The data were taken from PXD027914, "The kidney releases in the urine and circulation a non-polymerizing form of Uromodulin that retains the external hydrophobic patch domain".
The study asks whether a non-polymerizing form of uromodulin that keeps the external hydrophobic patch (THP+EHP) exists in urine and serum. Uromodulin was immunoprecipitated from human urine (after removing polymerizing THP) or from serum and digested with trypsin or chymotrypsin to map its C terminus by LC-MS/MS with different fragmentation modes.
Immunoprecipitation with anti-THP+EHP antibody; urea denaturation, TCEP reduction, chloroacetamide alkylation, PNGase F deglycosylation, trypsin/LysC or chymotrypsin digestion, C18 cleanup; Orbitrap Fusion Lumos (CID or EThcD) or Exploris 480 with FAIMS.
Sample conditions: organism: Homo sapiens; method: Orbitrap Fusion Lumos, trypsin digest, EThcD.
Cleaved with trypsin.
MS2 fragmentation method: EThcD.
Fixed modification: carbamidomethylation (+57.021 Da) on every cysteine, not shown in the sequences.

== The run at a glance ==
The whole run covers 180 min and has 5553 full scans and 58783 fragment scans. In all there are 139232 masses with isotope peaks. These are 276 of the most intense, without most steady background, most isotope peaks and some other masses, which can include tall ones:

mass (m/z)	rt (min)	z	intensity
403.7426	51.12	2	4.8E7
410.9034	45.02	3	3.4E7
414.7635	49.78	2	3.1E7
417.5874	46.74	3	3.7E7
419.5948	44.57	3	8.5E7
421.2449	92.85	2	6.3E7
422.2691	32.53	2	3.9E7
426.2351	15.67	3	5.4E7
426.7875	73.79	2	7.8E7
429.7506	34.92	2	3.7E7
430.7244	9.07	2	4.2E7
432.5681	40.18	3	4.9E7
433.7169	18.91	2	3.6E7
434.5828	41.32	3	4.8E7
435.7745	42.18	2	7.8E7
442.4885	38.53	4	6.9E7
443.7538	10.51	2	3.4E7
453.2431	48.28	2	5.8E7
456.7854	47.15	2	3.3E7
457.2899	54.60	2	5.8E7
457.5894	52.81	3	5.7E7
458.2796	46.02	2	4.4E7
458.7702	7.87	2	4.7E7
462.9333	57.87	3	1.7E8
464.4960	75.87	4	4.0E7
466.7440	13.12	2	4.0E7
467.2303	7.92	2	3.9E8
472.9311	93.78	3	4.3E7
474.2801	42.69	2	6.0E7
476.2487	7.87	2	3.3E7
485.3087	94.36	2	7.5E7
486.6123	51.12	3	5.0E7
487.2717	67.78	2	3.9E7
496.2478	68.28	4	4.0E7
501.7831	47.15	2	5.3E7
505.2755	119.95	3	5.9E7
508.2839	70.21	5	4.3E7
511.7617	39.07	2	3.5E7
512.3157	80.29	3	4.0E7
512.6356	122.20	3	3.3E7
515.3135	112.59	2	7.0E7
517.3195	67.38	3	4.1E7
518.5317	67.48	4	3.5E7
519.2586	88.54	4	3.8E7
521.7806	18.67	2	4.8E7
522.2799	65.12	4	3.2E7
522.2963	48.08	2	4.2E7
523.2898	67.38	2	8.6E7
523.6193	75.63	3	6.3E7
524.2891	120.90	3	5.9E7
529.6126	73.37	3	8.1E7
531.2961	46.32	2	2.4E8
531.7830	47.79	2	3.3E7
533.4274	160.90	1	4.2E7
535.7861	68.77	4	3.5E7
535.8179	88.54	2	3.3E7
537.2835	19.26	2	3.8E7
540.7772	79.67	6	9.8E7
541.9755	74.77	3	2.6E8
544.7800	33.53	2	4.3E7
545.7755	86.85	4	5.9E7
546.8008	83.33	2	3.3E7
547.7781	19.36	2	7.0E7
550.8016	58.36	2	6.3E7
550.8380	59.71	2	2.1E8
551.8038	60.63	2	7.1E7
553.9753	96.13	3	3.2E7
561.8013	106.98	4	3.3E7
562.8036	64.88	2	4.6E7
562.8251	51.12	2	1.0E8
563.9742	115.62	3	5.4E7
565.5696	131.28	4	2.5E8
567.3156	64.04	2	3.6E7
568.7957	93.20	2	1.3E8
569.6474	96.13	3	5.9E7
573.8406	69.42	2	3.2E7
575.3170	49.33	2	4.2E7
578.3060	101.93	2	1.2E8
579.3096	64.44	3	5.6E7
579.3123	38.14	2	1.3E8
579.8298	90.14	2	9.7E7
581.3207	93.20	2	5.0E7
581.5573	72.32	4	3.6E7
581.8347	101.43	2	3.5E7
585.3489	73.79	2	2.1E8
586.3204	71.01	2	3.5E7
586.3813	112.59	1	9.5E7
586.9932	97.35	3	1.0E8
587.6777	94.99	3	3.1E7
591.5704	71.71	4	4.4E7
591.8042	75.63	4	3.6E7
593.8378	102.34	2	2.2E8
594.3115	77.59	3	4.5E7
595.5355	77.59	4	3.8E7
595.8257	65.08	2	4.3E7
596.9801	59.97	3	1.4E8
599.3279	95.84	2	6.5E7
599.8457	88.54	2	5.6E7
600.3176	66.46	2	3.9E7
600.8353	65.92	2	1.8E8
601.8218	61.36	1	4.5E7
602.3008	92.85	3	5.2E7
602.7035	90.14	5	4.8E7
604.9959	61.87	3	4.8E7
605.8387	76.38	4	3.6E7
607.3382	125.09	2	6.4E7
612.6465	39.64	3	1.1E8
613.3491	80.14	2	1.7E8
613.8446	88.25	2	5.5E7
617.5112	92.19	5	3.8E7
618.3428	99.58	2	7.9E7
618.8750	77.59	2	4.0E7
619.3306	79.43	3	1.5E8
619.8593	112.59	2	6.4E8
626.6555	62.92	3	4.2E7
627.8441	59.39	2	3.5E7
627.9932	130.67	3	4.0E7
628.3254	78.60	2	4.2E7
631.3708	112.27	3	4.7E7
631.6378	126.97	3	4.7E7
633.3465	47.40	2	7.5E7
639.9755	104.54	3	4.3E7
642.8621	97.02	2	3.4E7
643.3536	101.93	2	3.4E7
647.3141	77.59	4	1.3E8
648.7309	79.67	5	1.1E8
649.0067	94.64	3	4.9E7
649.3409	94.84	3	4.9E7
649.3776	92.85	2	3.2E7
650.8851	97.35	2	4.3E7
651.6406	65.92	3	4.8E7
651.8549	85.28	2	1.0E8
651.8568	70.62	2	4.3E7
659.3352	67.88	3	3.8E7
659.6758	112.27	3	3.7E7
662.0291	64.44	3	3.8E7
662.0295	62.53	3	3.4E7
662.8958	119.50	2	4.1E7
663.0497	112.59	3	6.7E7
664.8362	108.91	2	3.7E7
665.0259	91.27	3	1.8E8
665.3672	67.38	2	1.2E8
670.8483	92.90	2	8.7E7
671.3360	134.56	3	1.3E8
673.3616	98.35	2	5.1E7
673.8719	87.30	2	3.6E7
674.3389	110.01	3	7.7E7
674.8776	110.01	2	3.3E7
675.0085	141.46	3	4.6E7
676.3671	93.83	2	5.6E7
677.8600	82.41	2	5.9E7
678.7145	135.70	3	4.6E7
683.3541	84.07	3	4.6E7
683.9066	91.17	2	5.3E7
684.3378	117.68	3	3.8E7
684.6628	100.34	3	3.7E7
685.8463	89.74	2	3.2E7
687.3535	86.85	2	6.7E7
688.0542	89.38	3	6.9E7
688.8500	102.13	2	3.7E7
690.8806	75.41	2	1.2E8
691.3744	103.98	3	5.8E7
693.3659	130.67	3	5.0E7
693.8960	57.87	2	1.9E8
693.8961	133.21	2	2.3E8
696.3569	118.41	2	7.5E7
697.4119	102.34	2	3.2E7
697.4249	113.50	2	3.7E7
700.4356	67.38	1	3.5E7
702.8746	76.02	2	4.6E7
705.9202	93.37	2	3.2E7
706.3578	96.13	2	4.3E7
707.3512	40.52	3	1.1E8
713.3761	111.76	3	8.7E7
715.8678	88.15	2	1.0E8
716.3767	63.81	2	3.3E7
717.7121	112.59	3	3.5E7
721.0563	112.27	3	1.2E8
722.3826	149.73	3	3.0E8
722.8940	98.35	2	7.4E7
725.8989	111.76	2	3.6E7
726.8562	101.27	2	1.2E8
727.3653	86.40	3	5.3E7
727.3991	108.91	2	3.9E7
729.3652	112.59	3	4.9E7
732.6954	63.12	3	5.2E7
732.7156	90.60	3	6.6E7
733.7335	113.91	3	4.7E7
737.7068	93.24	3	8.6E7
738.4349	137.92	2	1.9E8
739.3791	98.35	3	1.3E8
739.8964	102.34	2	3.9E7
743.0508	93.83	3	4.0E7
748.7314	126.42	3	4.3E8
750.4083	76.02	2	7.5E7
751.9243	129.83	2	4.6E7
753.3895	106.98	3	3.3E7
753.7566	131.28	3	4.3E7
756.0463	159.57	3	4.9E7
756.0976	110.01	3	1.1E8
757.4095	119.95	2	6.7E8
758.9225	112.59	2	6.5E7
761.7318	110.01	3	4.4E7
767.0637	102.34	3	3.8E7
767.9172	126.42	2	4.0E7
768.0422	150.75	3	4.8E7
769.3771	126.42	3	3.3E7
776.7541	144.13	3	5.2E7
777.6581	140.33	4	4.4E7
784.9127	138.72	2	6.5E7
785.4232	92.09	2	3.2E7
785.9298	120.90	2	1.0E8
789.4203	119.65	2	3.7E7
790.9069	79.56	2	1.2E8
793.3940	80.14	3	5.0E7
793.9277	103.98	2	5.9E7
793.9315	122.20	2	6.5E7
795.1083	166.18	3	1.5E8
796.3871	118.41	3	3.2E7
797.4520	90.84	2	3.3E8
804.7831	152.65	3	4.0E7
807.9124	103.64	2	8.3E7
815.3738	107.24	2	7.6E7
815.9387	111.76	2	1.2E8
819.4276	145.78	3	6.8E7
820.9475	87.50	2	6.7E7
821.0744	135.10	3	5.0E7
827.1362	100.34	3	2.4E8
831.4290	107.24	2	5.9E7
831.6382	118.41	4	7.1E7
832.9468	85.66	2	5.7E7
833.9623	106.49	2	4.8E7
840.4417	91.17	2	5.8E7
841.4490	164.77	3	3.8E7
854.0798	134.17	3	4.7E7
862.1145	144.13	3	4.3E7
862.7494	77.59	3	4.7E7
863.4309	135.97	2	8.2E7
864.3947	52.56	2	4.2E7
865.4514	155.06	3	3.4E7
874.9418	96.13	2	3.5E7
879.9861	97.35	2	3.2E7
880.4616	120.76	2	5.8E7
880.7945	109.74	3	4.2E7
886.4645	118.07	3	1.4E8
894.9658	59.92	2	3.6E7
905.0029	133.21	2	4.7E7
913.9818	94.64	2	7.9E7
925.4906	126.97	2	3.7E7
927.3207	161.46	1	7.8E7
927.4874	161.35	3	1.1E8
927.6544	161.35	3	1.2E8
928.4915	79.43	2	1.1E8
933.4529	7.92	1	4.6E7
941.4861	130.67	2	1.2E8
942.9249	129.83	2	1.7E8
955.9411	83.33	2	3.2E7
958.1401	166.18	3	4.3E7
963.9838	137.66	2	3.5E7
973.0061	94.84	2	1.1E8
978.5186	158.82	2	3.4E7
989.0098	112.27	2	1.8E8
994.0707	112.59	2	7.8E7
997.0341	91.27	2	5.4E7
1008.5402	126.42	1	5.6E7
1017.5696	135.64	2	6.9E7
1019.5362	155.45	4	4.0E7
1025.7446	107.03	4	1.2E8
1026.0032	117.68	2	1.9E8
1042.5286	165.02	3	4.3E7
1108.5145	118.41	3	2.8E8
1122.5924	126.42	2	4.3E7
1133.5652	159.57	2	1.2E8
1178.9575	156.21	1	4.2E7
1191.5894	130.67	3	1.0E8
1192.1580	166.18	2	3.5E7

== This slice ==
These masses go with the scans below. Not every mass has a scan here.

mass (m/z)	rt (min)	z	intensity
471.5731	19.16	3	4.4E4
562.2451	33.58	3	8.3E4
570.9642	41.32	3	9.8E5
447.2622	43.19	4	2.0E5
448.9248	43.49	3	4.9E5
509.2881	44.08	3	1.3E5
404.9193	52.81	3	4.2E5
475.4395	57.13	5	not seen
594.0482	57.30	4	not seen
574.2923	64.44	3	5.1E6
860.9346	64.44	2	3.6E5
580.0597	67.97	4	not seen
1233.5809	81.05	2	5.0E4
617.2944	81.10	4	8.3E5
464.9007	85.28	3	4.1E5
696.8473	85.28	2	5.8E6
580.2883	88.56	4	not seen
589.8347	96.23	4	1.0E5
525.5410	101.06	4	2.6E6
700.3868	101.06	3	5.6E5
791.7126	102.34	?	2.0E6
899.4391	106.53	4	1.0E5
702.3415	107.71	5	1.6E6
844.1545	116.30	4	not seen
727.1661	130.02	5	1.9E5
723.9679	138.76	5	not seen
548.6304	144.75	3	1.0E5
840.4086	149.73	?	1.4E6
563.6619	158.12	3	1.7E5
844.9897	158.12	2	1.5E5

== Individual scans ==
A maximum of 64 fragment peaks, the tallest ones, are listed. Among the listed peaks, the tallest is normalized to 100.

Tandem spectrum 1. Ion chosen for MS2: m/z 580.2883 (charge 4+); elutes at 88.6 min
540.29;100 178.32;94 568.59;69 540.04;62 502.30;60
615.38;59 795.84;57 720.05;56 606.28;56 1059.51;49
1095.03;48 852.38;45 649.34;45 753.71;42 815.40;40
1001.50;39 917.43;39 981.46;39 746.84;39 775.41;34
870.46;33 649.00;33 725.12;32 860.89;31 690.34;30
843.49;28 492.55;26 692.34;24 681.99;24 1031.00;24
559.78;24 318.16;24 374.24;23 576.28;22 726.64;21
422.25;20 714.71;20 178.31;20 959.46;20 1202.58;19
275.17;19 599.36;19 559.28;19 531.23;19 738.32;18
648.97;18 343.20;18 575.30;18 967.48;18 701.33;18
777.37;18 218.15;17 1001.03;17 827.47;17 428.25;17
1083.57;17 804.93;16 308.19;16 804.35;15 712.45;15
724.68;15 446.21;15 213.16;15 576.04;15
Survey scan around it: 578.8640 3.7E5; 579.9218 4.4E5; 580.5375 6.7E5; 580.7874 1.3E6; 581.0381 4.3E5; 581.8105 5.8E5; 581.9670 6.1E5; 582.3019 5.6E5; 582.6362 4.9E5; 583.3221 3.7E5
Peaks accounted for:
| m/z | ion |
|---|---|
| 218.15 | y2+ +AK |
| 275.17 | y3+ +G |
| 374.24 | y4+ +V |
| 502.30 | y5+ +Q |
| 615.38 | y6+ +L |
| 308.19 | y6++ |
| 843.49 | y8+ +DL |
| 422.25 | y8++ |
| 599.36 | z6+ |
| 712.45 | z7+ +L |
| 827.47 | z8+ +D |
| 1202.58 | z11+ +DME |
| 815.40 | z15++ |
| 1001.50 | z18++ +QLM |
| 738.32 | b12++ |
| 492.55 | b12+++ |
| 795.84 | b13++ +D |
| 852.38 | b14++ +L |
| 568.59 | b14+++ |
| 606.28 | b15+++ +L |
| 648.97 | b16+++ +Q |
| 681.99 | b17+++ +V |
| 724.68 | b19+++ +GA |
| 318.16 | c2+ +YH |
| 446.21 | c3+ +Q |
| 690.34 | c5+ +LM |
| 777.37 | c6+ +S |
| 559.28 | c9++ +RPS |
| 746.84 | c12++ +DME |
| 804.35 | c13++ +D |
| 860.89 | c14++ +L |
| 917.43 | c15++ +L |
| 981.46 | c16++ +Q |
| 1031.00 | c17++ +V |
| 1059.51 | c18++ +G |
| 1095.03 | c19++ +A |
| 559.78 | c9++ iso1 |
Best hit: YHQLMSRPSDMEDLLQVGAK, near certain, 98%

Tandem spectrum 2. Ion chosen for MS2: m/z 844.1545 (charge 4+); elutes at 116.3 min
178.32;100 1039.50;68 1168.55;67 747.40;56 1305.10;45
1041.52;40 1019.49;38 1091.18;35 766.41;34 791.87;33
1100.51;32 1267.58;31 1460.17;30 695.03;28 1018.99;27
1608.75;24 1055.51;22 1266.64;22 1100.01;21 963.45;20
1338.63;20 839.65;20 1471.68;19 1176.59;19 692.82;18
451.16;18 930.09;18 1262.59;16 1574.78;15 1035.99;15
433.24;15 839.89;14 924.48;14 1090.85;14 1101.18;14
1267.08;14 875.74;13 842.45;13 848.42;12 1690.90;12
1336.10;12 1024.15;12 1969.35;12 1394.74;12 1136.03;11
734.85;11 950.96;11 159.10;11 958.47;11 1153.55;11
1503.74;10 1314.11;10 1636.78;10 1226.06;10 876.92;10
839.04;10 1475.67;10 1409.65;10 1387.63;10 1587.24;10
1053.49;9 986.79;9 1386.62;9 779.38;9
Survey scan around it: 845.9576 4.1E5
Peaks accounted for:
| m/z | ion |
|---|---|
| 958.47 | y16++ |
| 1055.51 | y18++ +GH |
| 875.74 | y23+++ |
| 930.09 | y24+++ +Y |
| 986.79 | y26+++ +AV |
| 1587.24 | y28++ +SQ |
| 159.10 | z1+ +R |
| 1176.59 | z10+ |
| 734.85 | z12++ +YE |
| 791.87 | z13++ +N |
| 848.42 | z14++ +L |
| 876.92 | z15++ +G |
| 1018.99 | z17++ +HF |
| 1168.55 | z20++ +NQG |
| 1226.06 | z21++ +D |
| 1305.10 | z23++ +SA |
| 1386.62 | z24++ +Y |
| 1471.68 | z26++ +AV |
| 1024.15 | z27+++ +Q |
| 1090.85 | z29+++ +LS |
| 433.24 | c4+ |
| 766.41 | c7+ +AVY |
| 924.48 | c9+ +SA |
| 1039.50 | c10+ +D |
| 1153.55 | c11+ +N |
| 1338.63 | c13+ +QG |
| 1475.67 | c14+ +H |
| 1100.01 | c20++ |
| 1267.58 | c23++ +AYT |
| 1336.10 | c24++ +H |
| 1409.65 | c25++ +F |
| 1460.17 | c26++ +T |
| 1608.75 | c29++ +SPI |
| 842.45 | z7+H+ |
| 839.65 | precursor-H2O++++ |
| 839.89 | precursor-NH3++++ |
| 1019.49 | z17++ iso1 |
| 1091.18 | z29+++ iso1 |
| 1100.51 | c20++ iso1 |
Best hit: SLSQAVYSADNQGHFGLNYEAYTHFTSPIR, near certain, 99%

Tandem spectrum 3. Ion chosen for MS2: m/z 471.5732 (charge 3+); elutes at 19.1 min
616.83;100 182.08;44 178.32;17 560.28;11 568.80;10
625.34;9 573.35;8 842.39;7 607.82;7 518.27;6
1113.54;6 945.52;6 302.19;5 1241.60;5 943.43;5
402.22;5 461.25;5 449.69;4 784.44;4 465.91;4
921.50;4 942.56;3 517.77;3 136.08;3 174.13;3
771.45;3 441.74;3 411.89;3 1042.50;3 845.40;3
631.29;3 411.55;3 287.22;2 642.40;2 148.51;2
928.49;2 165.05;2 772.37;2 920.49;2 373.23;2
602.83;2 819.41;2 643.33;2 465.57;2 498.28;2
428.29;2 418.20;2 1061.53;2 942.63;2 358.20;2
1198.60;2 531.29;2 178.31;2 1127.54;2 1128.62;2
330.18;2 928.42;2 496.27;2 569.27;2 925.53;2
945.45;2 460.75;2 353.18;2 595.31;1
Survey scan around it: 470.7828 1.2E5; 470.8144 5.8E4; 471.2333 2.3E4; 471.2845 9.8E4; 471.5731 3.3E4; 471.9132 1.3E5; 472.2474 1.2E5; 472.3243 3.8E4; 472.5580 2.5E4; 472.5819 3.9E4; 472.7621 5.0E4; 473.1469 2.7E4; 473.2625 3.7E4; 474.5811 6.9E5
Peaks accounted for:
| m/z | ion |
|---|---|
| 1113.54 | y9+ |
| 353.18 | z3+ +HGR |
| 595.31 | z5+ +LE |
| 569.27 | c5+ |
| 819.41 | c7+ +LH |
| 1061.53 | c9+ +LE |
| 1198.60 | c10+ +H |
| 465.57 | precursor-H2O+++ |
Best hit: EGLHDLHLEHGR, very likely, 90%

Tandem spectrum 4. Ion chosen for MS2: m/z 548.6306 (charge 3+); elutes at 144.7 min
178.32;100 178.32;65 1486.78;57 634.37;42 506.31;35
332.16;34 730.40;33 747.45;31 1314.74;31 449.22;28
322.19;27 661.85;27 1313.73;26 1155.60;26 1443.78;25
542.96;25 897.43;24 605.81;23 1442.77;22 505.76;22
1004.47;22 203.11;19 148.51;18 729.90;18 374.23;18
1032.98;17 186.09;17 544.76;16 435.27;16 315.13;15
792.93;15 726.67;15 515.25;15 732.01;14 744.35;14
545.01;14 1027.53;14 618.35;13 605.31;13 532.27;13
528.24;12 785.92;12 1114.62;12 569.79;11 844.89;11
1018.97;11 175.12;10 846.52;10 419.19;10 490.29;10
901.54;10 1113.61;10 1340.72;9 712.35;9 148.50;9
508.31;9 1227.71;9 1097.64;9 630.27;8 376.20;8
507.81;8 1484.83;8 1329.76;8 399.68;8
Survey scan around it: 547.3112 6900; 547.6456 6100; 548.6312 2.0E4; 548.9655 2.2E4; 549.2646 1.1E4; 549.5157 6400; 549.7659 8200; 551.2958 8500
Peaks accounted for:
| m/z | ion |
|---|---|
| 175.12 | y1+ +R |
| 322.19 | y2+ +F |
| 435.27 | y3+ +L |
| 506.31 | y4+ +A |
| 634.37 | y5+ +Q |
| 747.45 | y6+ +L |
| 374.23 | y6++ |
| 846.52 | y7+ +V |
| 507.81 | y9++ +PA |
| 1329.76 | y12+ +SID |
| 729.90 | y13++ +E |
| 490.29 | z4+ |
| 618.35 | z5+ +Q |
| 901.54 | z8+ +AVL |
| 1113.61 | z10+ +DP |
| 1313.73 | z12+ +SI |
| 1442.77 | z13+ +E |
| 785.92 | z14++ +Q |
| 186.09 | b2+ +GQ |
| 315.13 | b3+ +E |
| 515.25 | b5+ +SI |
| 630.27 | b6+ +D |
| 897.43 | b9+ +PAV |
| 203.11 | c2+ +GQ |
| 332.16 | c3+ +E |
| 419.19 | c4+ +S |
| 532.27 | c5+ +I |
| 744.35 | c7+ +DP |
| 1027.53 | c10+ +AVL |
| 1155.60 | c11+ +Q |
| 1486.78 | c14+ +ALF |
| 1114.62 | z10+H+ |
| 1227.71 | z11+H+ |
| 1314.74 | z12+H+ |
| 1443.78 | z13+H+ |
| 542.96 | precursor-NH3+++ |
| 508.31 | y9++ iso1 |
Best hit: GQESIDPAVLQALFR, near certain, 99%

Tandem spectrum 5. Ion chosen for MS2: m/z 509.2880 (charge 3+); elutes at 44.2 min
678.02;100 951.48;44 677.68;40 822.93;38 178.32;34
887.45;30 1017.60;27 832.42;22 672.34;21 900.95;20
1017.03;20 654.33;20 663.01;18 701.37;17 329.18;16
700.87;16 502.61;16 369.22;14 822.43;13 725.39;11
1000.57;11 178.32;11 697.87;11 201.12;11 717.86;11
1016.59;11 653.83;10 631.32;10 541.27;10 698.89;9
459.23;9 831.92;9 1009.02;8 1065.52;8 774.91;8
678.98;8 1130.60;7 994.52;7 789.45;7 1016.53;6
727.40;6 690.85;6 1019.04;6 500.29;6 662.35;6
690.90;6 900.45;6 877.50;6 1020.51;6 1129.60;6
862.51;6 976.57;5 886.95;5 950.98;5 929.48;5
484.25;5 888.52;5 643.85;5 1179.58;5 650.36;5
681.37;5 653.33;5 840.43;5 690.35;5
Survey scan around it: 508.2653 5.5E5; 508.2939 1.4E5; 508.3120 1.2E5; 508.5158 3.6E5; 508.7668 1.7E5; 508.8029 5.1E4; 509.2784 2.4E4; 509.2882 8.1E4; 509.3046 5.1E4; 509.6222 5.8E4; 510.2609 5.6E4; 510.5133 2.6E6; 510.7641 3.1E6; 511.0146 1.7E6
Peaks accounted for:
| m/z | ion |
|---|---|
| 681.37 | y6+ |
| 877.50 | z8+ |
| 976.57 | z9+ +V |
| 690.90 | z12++ +RFT |
| 650.36 | c5+ |
| 862.51 | c7+ +LV |
| 698.89 | c12++ |
Best hit: ERFTVLVSPHVNK, very likely, 90%

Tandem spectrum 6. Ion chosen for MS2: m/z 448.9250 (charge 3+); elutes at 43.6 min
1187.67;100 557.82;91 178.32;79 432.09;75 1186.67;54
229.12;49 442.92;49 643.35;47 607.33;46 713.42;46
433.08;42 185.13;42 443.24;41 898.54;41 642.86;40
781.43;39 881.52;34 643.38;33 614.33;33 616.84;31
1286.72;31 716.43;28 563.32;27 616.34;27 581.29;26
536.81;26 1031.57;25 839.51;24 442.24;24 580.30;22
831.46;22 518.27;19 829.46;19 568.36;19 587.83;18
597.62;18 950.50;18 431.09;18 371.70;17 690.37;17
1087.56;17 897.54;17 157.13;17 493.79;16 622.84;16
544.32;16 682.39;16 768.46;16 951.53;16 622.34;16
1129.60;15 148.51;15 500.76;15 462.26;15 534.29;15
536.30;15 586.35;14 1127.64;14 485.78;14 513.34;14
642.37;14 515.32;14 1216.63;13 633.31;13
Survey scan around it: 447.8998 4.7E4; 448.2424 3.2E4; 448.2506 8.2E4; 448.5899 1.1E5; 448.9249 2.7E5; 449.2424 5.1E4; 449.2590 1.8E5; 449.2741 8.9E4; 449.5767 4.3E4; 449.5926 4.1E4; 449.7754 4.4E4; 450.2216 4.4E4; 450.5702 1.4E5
Peaks accounted for:
| m/z | ion |
|---|---|
| 493.79 | y8++ |
| 544.32 | y9++ +T |
| 587.83 | y10++ +S |
| 616.34 | y11++ +G |
| 515.32 | z4+ |
| 485.78 | z8++ |
| 536.30 | z9++ +T |
| 716.43 | c7+ |
| 831.46 | c8+ +D |
| 1031.57 | c10+ +TV |
| 1187.67 | c11+ +R |
| 607.33 | y11-H2O++ |
| 1186.67 | c11-H+ |
| 442.92 | precursor-H2O+++ |
| 616.84 | y11++ iso1 |
Best hit: LGSTQVLDTVRR, near certain, 99%

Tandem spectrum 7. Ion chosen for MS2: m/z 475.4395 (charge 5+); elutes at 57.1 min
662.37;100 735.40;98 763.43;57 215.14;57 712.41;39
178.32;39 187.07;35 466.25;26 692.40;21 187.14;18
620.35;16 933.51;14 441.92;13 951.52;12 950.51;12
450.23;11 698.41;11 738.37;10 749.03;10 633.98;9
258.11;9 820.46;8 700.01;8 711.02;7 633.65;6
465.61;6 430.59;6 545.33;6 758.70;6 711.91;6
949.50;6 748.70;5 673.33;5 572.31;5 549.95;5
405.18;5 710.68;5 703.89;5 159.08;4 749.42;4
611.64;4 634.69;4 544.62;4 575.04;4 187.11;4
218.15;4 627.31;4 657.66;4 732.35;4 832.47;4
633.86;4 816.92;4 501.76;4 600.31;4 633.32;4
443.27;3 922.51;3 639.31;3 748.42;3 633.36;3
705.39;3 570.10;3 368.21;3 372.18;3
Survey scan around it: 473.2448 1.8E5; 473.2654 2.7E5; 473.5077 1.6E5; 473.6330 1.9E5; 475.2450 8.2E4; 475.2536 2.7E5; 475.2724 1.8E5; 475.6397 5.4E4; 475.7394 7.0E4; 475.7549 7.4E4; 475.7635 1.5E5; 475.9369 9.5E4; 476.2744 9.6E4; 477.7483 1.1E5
Peaks accounted for:
| m/z | ion |
|---|---|
| 549.95 | y13+++ |
| 600.31 | z10++ |
| 738.37 | z12++ +FE |
| 544.62 | z13+++ +R |
| 700.01 | z17+++ |
| 372.18 | c6++ |
| 450.23 | c7++ +R |
| 627.31 | c15+++ |
| 710.68 | c17+++ +HI |
| 748.70 | c18+++ +N |
| 711.02 | c17+++ iso1 |
| 749.03 | c18+++ iso1 |
Best hit: MKEHAERFETEIVFDHINK, very likely, 90%

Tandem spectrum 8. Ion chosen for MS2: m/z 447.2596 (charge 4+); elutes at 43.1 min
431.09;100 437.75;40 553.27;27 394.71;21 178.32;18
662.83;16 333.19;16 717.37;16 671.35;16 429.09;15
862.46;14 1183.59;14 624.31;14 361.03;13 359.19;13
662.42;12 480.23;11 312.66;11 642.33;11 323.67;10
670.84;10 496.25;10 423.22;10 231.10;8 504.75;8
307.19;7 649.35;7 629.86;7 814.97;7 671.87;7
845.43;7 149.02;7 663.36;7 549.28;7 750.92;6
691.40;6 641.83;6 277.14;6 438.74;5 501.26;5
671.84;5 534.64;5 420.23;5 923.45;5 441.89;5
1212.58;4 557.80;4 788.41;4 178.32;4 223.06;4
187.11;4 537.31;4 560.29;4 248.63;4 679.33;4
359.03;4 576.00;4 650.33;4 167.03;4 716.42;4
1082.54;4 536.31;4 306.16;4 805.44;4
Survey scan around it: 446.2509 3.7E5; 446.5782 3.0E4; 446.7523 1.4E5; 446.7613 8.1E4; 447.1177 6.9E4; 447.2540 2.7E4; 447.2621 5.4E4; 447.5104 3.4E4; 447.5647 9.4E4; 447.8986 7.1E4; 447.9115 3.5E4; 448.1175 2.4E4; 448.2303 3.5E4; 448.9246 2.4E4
Peaks accounted for:
| m/z | ion |
|---|---|
| 534.64 | y14+++ |
| 536.31 | z9++ |
| 691.40 | z12++ +RPG |
| 716.42 | c7+ |
| 629.86 | c12++ |
| 750.92 | c14++ +EI |
| 814.97 | c15++ +K |
Best hit: IAGFRPGKVPMSEIKR, very likely, 90%
Probable second peptide in the scan: KCLFPAAGYGTR, charge 3, m/z 447.56; its peaks: y3+ 333.19, y4+ 496.25, b4+ 549.28, y5+ 553.27, y6+ 624.31, b6+ 717.37, b7+ 788.41, b8+ 845.43, y11+ 1212.58

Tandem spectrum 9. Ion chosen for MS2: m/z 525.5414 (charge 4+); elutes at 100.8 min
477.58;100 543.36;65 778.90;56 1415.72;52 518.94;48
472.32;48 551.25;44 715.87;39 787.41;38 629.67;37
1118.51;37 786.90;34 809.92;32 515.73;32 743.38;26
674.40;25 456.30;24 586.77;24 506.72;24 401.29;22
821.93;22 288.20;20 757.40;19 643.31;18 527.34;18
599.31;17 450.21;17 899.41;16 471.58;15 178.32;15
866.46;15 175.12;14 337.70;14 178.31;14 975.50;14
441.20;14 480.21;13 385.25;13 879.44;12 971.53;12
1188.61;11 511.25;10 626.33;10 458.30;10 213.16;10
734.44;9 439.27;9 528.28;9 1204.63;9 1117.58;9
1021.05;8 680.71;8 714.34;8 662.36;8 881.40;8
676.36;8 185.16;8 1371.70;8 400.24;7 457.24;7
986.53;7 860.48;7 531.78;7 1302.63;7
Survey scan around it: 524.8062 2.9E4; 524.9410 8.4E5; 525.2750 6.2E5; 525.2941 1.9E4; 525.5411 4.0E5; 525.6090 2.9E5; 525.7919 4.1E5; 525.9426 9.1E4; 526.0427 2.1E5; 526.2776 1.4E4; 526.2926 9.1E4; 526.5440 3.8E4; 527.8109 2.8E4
Peaks accounted for:
| m/z | ion |
|---|---|
| 175.12 | y1+ +R |
| 385.25 | y3+ +IP |
| 629.67 | y16+++ |
| 821.93 | z14++ |
| 879.44 | z15++ +D |
| 213.16 | b2+ +VI |
| 458.30 | c4+ |
| 734.44 | c6+ +YL |
| 986.53 | c8+ +DH |
| 626.33 | c10++ +QH |
| 809.92 | c14++ |
| 866.46 | c15++ +L |
| 971.53 | c17++ +IP |
| 185.16 | a2+ |
Best hit: VILDYLDHQHVGNPLIPR, near certain, 99%

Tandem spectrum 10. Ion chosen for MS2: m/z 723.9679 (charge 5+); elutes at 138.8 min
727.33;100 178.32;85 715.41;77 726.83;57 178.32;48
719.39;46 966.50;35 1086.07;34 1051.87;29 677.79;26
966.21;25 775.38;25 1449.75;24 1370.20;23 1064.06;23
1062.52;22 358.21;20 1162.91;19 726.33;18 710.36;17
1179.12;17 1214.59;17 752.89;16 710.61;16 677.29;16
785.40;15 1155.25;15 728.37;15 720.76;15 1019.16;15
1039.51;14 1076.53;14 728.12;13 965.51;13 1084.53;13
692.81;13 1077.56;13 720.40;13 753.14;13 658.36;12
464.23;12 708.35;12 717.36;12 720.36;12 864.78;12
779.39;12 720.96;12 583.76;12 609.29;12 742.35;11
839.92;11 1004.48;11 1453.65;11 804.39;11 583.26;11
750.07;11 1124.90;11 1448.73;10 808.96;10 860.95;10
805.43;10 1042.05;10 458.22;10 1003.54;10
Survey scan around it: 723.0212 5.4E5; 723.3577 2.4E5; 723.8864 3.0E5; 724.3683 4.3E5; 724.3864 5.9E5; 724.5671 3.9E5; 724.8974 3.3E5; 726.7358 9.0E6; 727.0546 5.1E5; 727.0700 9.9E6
Peaks accounted for:
| m/z | ion |
|---|---|
| 609.29 | y5+ |
| 708.35 | y6+ +V |
| 779.39 | y7+ +A |
| 464.23 | z4+ |
| 1004.48 | z18++ |
| 805.43 | c15++ |
| 1051.87 | c29+++ |
| 1162.91 | c32+++ +FAD |
| 720.36 | precursor-H2O^5 |
Best hit: HRPVGLGIMGFQDALYLQHIPYGSDAAVEFADK, toss-up, 60%

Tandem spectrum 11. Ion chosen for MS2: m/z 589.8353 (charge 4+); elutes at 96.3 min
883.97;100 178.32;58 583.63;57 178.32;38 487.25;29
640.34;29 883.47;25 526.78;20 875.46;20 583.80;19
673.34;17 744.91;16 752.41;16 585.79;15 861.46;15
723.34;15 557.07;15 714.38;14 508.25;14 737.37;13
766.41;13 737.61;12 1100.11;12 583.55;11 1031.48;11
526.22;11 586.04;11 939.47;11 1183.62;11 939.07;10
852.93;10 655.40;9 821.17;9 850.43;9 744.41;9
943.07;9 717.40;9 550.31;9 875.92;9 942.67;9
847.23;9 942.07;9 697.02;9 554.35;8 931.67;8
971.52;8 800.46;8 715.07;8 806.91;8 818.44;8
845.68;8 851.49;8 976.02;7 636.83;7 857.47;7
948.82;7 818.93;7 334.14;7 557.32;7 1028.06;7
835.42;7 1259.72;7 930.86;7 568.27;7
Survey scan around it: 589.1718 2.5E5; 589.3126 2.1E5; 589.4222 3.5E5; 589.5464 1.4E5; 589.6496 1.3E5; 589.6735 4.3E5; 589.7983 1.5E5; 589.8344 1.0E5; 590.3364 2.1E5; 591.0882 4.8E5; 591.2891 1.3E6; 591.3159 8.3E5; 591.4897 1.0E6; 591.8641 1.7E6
Peaks accounted for:
| m/z | ion |
|---|---|
| 800.46 | y14++ |
| 971.52 | z17++ |
| 1028.06 | z18++ +L |
| 1259.72 | c12+ |
| 1100.11 | c20++ |
Best hit: LTALQTETGLTIAEIKDINRR, very likely, 90%

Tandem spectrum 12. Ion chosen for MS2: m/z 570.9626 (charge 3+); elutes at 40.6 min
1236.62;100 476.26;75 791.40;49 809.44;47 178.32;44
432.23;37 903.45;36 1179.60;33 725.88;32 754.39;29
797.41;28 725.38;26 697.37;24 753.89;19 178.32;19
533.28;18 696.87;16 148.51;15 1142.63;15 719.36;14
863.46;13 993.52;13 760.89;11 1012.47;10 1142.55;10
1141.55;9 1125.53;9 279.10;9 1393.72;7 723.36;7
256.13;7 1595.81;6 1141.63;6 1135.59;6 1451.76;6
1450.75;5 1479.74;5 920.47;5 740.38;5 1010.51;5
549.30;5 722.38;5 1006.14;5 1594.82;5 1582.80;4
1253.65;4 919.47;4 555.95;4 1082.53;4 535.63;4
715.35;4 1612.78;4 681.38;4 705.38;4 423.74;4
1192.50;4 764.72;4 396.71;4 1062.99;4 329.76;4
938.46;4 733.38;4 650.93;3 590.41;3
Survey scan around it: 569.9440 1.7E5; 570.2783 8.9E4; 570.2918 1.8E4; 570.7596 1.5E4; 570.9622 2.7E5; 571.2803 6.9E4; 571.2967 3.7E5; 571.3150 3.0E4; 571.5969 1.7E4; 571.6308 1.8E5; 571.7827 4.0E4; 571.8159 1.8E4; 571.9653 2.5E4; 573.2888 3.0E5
Peaks accounted for:
| m/z | ion |
|---|---|
| 549.30 | y5+ |
| 919.47 | y8+ +SPW |
| 533.28 | z5+ |
| 719.36 | z6+ +W |
| 903.45 | z8+ +SP |
| 696.87 | z12++ |
| 725.38 | z13++ +G |
| 753.89 | z14++ +G |
| 797.41 | z15++ +S |
| 396.71 | b8++ |
| 476.26 | c5+ |
| 809.44 | c8+ +HPV |
| 993.52 | c10+ +SP |
| 1179.60 | c11+ +W |
| 1236.62 | c12+ +G |
| 791.40 | c15++ +FPT |
| 1450.75 | z13+H+ |
| 1594.82 | z15+H+ |
| 723.36 | b14-H2O++ |
| 1479.74 | c14-H+ |
| 697.37 | z12++ iso1 |
| 725.88 | z13++ iso1 |
| 754.39 | z14++ iso1 |
| 920.47 | y8+ iso1 |
| 1451.76 | z13+H+ iso1 |
| 1595.81 | z15+H+ iso1 |
Best hit: TSGGRHPVSPWGFPTK, near certain, 99%

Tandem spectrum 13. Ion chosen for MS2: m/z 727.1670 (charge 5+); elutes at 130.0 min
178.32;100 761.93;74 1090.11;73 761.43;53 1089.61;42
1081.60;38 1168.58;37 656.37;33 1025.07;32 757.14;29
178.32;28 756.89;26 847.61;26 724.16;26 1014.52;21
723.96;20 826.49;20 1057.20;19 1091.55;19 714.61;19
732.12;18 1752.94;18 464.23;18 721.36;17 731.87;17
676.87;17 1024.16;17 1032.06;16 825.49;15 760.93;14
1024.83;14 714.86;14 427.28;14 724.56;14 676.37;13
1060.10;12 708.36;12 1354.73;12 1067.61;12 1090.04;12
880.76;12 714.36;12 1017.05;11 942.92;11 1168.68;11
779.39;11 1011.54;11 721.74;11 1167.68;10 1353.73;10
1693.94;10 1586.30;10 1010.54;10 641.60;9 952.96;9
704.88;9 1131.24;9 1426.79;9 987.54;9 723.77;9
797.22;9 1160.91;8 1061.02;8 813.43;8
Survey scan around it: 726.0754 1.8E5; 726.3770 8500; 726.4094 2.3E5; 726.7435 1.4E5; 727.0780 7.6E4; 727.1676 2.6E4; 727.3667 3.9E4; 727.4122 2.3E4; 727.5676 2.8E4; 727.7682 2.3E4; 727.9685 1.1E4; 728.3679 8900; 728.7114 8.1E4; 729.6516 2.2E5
Peaks accounted for:
| m/z | ion |
|---|---|
| 708.36 | y6+ |
| 779.39 | y7+ +A |
| 464.23 | z4+ |
| 1061.02 | z19++ |
| 721.36 | c13++ |
| 756.89 | c14++ +A |
| 813.43 | c15++ +L |
| 1057.20 | c29+++ |
Best hit: HRPVGLGIM(ox)GFQDALYLQHIPYGSDAAVEFADK, toss-up, 60%

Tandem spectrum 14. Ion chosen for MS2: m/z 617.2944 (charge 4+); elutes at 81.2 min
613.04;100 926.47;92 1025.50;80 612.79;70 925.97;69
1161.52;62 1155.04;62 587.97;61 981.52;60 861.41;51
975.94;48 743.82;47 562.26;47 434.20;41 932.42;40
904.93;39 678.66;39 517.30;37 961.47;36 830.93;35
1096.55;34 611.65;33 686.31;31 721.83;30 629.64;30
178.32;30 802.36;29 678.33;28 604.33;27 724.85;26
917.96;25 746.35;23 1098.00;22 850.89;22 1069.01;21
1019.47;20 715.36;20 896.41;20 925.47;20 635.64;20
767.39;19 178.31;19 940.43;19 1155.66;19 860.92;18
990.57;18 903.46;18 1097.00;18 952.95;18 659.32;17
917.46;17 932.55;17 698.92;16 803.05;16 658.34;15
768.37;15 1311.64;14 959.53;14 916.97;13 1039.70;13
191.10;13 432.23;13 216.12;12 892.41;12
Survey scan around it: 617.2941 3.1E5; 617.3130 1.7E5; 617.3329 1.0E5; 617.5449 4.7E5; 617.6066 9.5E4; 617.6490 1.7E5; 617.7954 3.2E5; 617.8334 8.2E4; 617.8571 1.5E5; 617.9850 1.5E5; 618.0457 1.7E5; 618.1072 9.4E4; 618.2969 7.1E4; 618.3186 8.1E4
Peaks accounted for:
| m/z | ion |
|---|---|
| 434.20 | y4+ |
| 562.26 | y5+ +Q |
| 802.36 | y14++ |
| 940.43 | y16++ +YL |
| 216.12 | z2+ +GR |
| 659.32 | z6+ |
| 746.35 | z7+ +S |
| 932.42 | z8+ +W |
| 1019.47 | z9+ +S |
| 686.31 | z12++ +NTH |
| 743.82 | z13++ +D |
| 850.89 | z15++ +LT |
| 975.94 | z17++ +SY |
| 1097.00 | z19++ +LE |
| 1161.52 | z20++ +E |
| 432.23 | b7++ |
| 896.41 | b15++ |
| 952.95 | b16++ +L |
| 635.64 | b16+++ |
| 678.33 | b17+++ +Q |
| 517.30 | c4+ |
| 604.33 | c5+ +S |
| 767.39 | c6+ +Y |
| 981.52 | c8+ +LT |
| 1096.55 | c9+ +D |
| 1311.64 | c11+ +NT |
| 724.85 | c12++ +H |
| 768.37 | c13++ +S |
| 861.41 | c14++ +W |
| 904.93 | c15++ +S |
| 961.47 | c16++ +L |
| 1025.50 | c17++ +Q |
| 1069.01 | c18++ +S |
| 1155.04 | c20++ +DG |
| 612.79 | precursor-H2O++++ |
| 613.04 | precursor-NH3++++ |
| 678.66 | b17+++ iso1 |
Best hit: KELESYLTDNTHSWSLQSDGR, near certain, 99%

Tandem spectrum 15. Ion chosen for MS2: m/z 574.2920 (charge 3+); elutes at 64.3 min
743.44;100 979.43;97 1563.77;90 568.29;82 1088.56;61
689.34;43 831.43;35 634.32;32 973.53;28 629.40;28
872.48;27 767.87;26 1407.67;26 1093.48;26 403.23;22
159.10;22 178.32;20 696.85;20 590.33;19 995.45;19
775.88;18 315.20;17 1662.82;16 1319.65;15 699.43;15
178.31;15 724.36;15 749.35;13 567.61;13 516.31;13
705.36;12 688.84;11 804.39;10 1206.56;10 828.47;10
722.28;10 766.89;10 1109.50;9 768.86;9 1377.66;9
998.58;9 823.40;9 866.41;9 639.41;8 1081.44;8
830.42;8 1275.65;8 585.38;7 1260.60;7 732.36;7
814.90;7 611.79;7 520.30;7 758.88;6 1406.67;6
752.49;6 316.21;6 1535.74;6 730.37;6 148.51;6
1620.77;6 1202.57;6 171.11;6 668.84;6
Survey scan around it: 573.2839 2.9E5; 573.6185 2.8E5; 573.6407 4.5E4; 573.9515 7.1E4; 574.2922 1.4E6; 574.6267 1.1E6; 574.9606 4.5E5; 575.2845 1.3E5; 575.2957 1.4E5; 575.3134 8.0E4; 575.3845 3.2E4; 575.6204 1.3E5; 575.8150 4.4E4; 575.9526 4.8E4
Peaks accounted for:
| m/z | ion |
|---|---|
| 866.41 | y7+ |
| 995.45 | y8+ +E |
| 1109.50 | y9+ +N |
| 611.79 | y10++ +L |
| 696.85 | y12++ +GL |
| 732.36 | y13++ +A |
| 775.88 | y14++ +S |
| 804.39 | y15++ +G |
| 159.10 | z1+ +R |
| 315.20 | z2+ +R |
| 634.32 | z5+ +DGF |
| 749.35 | z6+ +D |
| 979.43 | z8+ +ET |
| 1093.48 | z9+ +N |
| 1206.56 | z10+ +L |
| 1319.65 | z11+ +L |
| 688.84 | z12++ +G |
| 724.36 | z13++ +A |
| 767.87 | z14++ +S |
| 171.11 | b2+ +LG |
| 403.23 | c5+ |
| 516.31 | c6+ +L |
| 629.40 | c7+ +L |
| 743.44 | c8+ +N |
| 872.48 | c9+ +E |
| 973.53 | c10+ +T |
| 1088.56 | c11+ +D |
| 1260.60 | c13+ +DG |
| 1407.67 | c14+ +F |
| 1563.77 | c15+ +R |
| 316.21 | z2+H+ |
| 520.30 | z4+H+ |
| 1535.74 | z14+H+ |
| 1202.57 | c12-H+ |
| 1406.67 | c14-H+ |
| 568.29 | precursor-H2O+++ |
Best hit: LGSAGLLNETDDGFRR, near certain, 99%

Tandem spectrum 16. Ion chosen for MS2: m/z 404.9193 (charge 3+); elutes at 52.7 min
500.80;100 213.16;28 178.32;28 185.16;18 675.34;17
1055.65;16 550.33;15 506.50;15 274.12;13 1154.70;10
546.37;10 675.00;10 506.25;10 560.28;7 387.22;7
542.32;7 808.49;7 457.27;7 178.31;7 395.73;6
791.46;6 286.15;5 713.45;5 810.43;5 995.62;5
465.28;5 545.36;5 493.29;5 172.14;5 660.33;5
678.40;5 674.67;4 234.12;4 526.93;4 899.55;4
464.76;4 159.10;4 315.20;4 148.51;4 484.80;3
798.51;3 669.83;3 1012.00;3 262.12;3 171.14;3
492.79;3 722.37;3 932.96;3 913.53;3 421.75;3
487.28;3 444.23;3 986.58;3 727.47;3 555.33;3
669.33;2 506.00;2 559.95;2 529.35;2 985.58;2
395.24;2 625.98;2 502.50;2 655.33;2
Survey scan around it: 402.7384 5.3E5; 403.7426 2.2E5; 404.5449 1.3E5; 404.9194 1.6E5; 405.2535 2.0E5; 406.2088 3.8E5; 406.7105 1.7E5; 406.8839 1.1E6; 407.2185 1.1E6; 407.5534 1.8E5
Peaks accounted for:
| m/z | ion |
|---|---|
| 465.28 | y8++ |
| 500.80 | y9++ +A |
| 550.33 | y10++ +V |
| 159.10 | z1+ +R |
| 315.20 | z2+ +R |
| 487.28 | z4+ +AT |
| 713.45 | z6+ +LL |
| 421.75 | z7++ +E |
| 913.53 | z8+ +A |
| 457.27 | z8++ |
| 492.79 | z9++ +A |
| 542.32 | z10++ +V |
| 213.16 | b2+ +IV |
| 727.47 | c7+ |
| 798.51 | c8+ +A |
| 899.55 | c9+ +T |
| 1055.65 | c10+ +R |
| 985.58 | z9+H+ |
| 185.16 | a2+ |
| 986.58 | z9+H+ iso1 |
Best hit: IVAAELLATRR, near certain, 99%

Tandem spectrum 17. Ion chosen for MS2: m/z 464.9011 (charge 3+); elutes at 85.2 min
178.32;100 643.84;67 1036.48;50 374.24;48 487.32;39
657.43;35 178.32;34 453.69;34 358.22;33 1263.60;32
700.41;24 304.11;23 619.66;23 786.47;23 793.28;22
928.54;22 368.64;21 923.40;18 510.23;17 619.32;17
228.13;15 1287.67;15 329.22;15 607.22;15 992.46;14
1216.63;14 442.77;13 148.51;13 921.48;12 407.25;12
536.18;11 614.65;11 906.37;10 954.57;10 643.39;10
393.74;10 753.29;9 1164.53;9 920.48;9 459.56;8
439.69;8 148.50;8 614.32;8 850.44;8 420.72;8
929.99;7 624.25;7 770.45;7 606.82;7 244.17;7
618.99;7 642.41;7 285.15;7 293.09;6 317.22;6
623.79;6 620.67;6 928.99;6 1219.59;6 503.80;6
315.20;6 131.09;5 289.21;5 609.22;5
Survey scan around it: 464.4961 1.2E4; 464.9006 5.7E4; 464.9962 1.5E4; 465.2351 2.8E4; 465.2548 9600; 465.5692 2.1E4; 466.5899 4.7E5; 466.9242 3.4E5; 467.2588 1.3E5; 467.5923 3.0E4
Peaks accounted for:
| m/z | ion |
|---|---|
| 317.22 | y3+ +AVK |
| 374.24 | y4+ +G |
| 487.32 | y5+ +I |
| 244.17 | y5++ |
| 657.43 | y7+ +GI |
| 329.22 | y7++ |
| 786.47 | y8+ +E |
| 393.74 | y8++ |
| 131.09 | z1+ +K |
| 358.22 | z4+ +GAV |
| 770.45 | z8+ |
| 954.57 | z10+ +IA |
| 1216.63 | z12+ +DM(ox) |
| 536.18 | b4+ |
| 607.22 | b5+ +A |
| 793.28 | b7+ +EG |
| 906.37 | b8+ +I |
| 293.09 | c2+ +CD |
| 624.25 | c5+ +M(ox)IA |
| 753.29 | c6+ +E |
| 923.40 | c8+ +GI |
| 1036.48 | c9+ +I |
| 1164.53 | c11+ +GA |
| 1263.60 | c12+ +V |
| 642.41 | z7+H+ |
| 228.13 | int. GAV |
Best hit: CDM(ox)IAEGIIGAVK, near certain, 99%

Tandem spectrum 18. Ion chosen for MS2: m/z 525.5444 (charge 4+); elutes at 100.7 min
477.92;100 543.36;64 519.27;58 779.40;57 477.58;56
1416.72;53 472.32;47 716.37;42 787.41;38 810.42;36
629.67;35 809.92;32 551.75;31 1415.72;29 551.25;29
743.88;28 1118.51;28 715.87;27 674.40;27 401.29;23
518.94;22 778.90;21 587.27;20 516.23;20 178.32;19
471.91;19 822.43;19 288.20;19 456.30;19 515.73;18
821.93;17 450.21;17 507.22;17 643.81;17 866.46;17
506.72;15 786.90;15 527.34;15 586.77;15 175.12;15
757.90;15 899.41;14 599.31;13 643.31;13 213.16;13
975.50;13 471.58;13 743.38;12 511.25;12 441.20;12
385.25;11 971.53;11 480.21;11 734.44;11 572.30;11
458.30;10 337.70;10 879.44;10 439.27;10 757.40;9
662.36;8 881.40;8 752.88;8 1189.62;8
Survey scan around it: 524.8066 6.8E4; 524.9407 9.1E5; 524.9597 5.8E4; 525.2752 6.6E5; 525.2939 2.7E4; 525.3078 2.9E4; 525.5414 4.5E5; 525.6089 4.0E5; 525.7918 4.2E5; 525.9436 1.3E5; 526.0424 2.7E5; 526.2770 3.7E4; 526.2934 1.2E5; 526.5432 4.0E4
The same precursor as scan 9 and at about the same time. Recurring here: scan 9's c14++, c15++, c17++, y1+, y3+, y16+++, z14++ and z15++.
Peaks accounted for:
| m/z | ion |
|---|---|
| 175.12 | y1+ +R |
| 385.25 | y3+ +IP |
| 629.67 | y16+++ |
| 821.93 | z14++ |
| 879.44 | z15++ +D |
| 213.16 | b2+ +VI |
| 752.88 | b13++ |
| 572.30 | b15+++ +PL |
| 458.30 | c4+ |
| 734.44 | c6+ +YL |
| 809.92 | c14++ |
| 866.46 | c15++ +L |
| 971.53 | c17++ +IP |
| 743.88 | b13-H2O++ |
| 810.42 | c14++ iso1 |
| 822.43 | z14++ iso1 |
Best hit: VILDYLDHQHVGNPLIPR, very likely, 90%

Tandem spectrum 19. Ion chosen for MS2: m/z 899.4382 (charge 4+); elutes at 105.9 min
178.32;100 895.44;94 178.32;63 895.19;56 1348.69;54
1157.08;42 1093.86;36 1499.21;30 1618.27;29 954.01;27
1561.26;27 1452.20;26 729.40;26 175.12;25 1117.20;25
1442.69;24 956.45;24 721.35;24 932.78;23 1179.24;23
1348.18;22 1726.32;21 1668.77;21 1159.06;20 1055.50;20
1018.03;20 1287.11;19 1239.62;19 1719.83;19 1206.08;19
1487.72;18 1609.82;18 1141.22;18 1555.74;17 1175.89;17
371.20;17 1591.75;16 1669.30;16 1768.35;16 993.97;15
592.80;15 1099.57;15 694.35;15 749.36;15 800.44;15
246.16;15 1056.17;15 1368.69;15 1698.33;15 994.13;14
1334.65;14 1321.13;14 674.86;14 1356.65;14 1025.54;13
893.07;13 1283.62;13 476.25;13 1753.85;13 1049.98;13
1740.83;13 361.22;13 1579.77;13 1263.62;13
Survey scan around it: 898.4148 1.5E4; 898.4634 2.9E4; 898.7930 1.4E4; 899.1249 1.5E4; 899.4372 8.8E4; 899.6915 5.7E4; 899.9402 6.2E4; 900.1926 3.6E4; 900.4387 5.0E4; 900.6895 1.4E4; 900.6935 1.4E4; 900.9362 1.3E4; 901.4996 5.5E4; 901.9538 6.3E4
Peaks accounted for:
| m/z | ion |
|---|---|
| 175.12 | y1+ +R |
| 246.16 | y2+ +A |
| 729.40 | y7+ |
| 800.44 | y8+ +A |
| 592.80 | y12++ |
| 993.97 | z19++ |
| 1618.27 | z31++ |
| 895.44 | b8+ |
| 1206.08 | b22++ |
| 994.13 | b28+++ |
| 1117.20 | b32+++ |
| 361.22 | c3+ +KNT |
| 476.25 | c4+ +D |
| 694.35 | c6+ +FA |
| 1025.54 | c9+ +AFI |
| 1368.69 | c13+ |
| 1609.82 | c15+ +LQ |
| 1018.03 | c19++ |
| 1099.57 | c20++ +Y |
| 1157.08 | c21++ +D |
| 1499.21 | c28++ |
| 1591.75 | c30++ +AN |
| 895.19 | precursor-NH3++++ |
Best hit: KNTDFAAFIGAQSLQKPAEYDDPDATANANLAAR, very likely, 90%

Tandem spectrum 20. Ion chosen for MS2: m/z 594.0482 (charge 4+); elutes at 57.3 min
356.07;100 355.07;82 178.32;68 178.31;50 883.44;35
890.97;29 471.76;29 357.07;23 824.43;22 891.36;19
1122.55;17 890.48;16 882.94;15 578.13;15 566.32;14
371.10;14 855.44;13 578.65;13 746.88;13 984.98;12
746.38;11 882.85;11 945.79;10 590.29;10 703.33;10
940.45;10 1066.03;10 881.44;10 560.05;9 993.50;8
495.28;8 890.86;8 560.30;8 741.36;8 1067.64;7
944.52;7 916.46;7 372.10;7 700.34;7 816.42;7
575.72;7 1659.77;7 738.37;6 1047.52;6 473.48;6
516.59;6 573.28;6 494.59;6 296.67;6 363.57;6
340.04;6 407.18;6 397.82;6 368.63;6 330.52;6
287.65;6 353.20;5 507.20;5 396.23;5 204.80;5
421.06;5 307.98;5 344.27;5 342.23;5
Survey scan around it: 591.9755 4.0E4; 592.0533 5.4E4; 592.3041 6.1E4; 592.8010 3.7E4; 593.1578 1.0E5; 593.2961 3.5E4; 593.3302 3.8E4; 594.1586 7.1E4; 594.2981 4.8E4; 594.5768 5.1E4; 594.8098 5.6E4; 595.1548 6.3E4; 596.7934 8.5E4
Peaks accounted for:
| m/z | ion |
|---|---|
| 746.38 | y12++ |
| 824.43 | y13++ +R |
| 495.28 | z4+ |
| 738.37 | z12++ |
| 816.42 | z13++ +R |
| 916.46 | z15++ +AE |
| 984.98 | z16++ +H |
| 703.33 | c11++ |
| 882.94 | c14++ +IVF |
| 940.45 | c15++ +D |
| 1122.55 | c18++ +HIN |
| 855.44 | y7-NH3+ |
| 746.88 | y12++ iso1 |
Best hit: MKEHAERFETEIVFDHINK, very likely, 90%

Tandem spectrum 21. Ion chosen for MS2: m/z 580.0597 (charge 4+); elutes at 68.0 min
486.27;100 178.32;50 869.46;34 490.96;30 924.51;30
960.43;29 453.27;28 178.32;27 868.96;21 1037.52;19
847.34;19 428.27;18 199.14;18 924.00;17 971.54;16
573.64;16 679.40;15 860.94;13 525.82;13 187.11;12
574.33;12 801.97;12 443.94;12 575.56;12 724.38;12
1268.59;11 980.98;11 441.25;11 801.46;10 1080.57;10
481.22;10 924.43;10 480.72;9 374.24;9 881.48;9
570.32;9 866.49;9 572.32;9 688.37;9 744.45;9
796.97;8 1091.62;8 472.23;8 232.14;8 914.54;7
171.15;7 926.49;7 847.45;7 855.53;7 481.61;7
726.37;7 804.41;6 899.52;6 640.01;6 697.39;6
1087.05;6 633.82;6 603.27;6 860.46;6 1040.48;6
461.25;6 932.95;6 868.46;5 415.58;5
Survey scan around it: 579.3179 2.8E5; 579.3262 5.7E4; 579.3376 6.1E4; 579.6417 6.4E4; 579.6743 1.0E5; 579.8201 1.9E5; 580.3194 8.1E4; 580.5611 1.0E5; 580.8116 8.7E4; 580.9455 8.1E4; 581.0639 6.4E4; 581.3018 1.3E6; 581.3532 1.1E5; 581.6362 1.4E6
Peaks accounted for:
| m/z | ion |
|---|---|
| 603.27 | y5+ |
| 847.34 | y7+ +DE |
| 960.43 | y8+ +L |
| 480.72 | y8++ |
| 472.23 | z4+ |
| 1268.59 | z11+ |
| 924.43 | z16++ |
| 980.98 | z17++ +I |
| 1037.52 | z18++ +L |
| 1087.05 | z19++ +V |
| 574.33 | b10++ |
| 415.58 | b11+++ +P |
| 679.40 | b12++ +I |
| 453.27 | b12+++ |
| 490.96 | b13+++ +L |
| 572.32 | b15+++ +DE |
| 525.82 | c9++ |
| 744.45 | c13++ |
| 801.97 | c14++ +D |
| 866.49 | c15++ +E |
| 924.00 | c16++ +D |
| 1080.57 | c19++ +SPE |
| 575.56 | precursor-H2O++++ |
| 481.22 | y8++ iso1 |
| 924.51 | c16++ iso1 |
Best hit: KVLIHINNTNPILDEDSPER, near certain, 99%

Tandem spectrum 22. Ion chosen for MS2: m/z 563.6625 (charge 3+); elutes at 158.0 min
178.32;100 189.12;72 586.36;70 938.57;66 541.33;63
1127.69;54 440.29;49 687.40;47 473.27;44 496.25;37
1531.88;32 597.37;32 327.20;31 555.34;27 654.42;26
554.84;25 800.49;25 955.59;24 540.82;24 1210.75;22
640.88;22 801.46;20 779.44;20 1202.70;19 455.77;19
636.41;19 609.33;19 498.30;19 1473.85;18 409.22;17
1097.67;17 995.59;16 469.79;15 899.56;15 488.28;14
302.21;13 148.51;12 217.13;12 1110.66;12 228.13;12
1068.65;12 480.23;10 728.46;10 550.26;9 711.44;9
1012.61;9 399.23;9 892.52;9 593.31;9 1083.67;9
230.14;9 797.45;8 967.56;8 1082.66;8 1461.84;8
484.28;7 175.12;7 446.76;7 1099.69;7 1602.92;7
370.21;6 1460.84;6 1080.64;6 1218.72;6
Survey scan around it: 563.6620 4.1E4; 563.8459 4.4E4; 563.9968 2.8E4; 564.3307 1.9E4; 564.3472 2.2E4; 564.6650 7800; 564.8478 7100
Peaks accounted for:
| m/z | ion |
|---|---|
| 175.12 | y1+ +R |
| 409.22 | y3+ +YA |
| 496.25 | y4+ +S |
| 609.33 | y5+ +L |
| 779.44 | y7+ +GI |
| 892.52 | y8+ +L |
| 446.76 | y8++ |
| 1218.72 | y11+ +QVV |
| 230.14 | z2+ +AR |
| 480.23 | z4+ +SY |
| 593.31 | z5+ +L |
| 1202.70 | z11+ |
| 1473.85 | z14+ +AVT |
| 801.46 | z15++ +Q |
| 370.21 | b4+ |
| 797.45 | b8+ |
| 967.56 | b10+ +LG |
| 1080.64 | b11+ +I |
| 217.13 | c2+ +AQ |
| 488.28 | c5+ +AVT |
| 1097.67 | c11+ |
| 1210.75 | c12+ +L |
| 1460.84 | c14+ +SY |
| 1531.88 | c15+ +A |
| 1602.92 | z15+H+ |
| 1461.84 | c14+ iso1 |
Best hit: AQAVTQVVLGILSYAR, near certain, 99%
Probable second peptide in the scan: NIVLTLGNIGI, charge 2, m/z 563.85; its peaks: y2+ 189.12, b2+ 228.13, y3+ 302.21, b3+ 327.20, b4+ 440.29, y5+ 473.27, b5+ 541.33, y6+ 586.36, b6+ 654.42, y7+ 687.40, b7+ 711.44, y8+ 800.49, y9+ 899.56, b9+ 938.57, b10+ 995.59

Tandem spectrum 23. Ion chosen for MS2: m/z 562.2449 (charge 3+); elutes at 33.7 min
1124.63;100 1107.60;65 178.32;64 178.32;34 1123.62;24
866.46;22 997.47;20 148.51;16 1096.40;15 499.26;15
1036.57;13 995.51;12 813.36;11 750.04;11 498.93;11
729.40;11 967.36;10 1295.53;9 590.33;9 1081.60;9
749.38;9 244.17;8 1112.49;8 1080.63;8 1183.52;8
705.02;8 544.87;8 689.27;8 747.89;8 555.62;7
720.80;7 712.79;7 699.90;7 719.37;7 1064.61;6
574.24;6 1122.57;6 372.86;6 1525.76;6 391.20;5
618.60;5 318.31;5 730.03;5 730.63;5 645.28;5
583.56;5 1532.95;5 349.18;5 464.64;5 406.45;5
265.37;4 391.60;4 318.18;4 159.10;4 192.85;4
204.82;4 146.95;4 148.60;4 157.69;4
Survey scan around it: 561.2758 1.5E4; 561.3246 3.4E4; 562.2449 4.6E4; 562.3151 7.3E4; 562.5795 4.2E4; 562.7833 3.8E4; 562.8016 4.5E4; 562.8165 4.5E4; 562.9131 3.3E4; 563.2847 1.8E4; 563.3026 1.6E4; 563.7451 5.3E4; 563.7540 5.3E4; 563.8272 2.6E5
Peaks accounted for:
| m/z | ion |
|---|---|
| 244.17 | y2+ +PK |
| 720.80 | y12++ |
| 574.24 | z5+ |
| 689.27 | z6+ +D |
| 967.36 | z8+ +YD |
| 1096.40 | z9+ +E |
| 1295.53 | z11+ +AK |
| 712.79 | z12++ +E |
| 391.20 | c3+ +MLE |
| 590.33 | c5+ +AK |
| 719.37 | c6+ +E |
| 997.47 | c8+ +YD |
| 1112.49 | c9+ +D |
| 1183.52 | c10+ +A |
Best hit: MLEAKEYDDACDPK, near certain, 99%

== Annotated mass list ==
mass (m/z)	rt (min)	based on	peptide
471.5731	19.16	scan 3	EGLHDLHLEHGR
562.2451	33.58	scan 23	MLEAKEYDDACDPK
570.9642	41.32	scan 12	TSGGRHPVSPWGFPTK
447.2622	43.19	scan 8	IAGFRPGKVPMSEIKR
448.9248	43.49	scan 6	LGSTQVLDTVRR
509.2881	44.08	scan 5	ERFTVLVSPHVNK
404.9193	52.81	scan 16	IVAAELLATRR
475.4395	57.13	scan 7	MKEHAERFETEIVFDHINK
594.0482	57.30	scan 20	MKEHAERFETEIVFDHINK
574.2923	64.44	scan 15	LGSAGLLNETDDGFRR
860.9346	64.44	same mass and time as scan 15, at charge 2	LGSAGLLNETDDGFRR
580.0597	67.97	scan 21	KVLIHINNTNPILDEDSPER
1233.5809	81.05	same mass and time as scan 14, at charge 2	KELESYLTDNTHSWSLQSDGR
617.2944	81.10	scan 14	KELESYLTDNTHSWSLQSDGR
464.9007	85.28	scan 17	CDM(ox)IAEGIIGAVK
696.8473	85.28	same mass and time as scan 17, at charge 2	CDM(ox)IAEGIIGAVK
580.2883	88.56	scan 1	YHQLMSRPSDMEDLLQVGAK
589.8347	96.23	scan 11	LTALQTETGLTIAEIKDINRR
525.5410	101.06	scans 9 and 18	VILDYLDHQHVGNPLIPR
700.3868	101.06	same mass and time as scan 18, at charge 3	VILDYLDHQHVGNPLIPR
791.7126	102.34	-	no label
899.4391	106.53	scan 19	KNTDFAAFIGAQSLQKPAEYDDPDATANANLAAR
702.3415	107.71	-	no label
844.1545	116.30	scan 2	SLSQAVYSADNQGHFGLNYEAYTHFTSPIR
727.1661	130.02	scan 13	HRPVGLGIM(ox)GFQDALYLQHIPYGSDAAVEFADK (uncertain)
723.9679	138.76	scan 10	HRPVGLGIMGFQDALYLQHIPYGSDAAVEFADK (uncertain)
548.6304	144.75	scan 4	GQESIDPAVLQALFR
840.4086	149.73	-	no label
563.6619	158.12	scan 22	AQAVTQVVLGILSYAR
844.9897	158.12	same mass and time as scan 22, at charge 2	AQAVTQVVLGILSYAR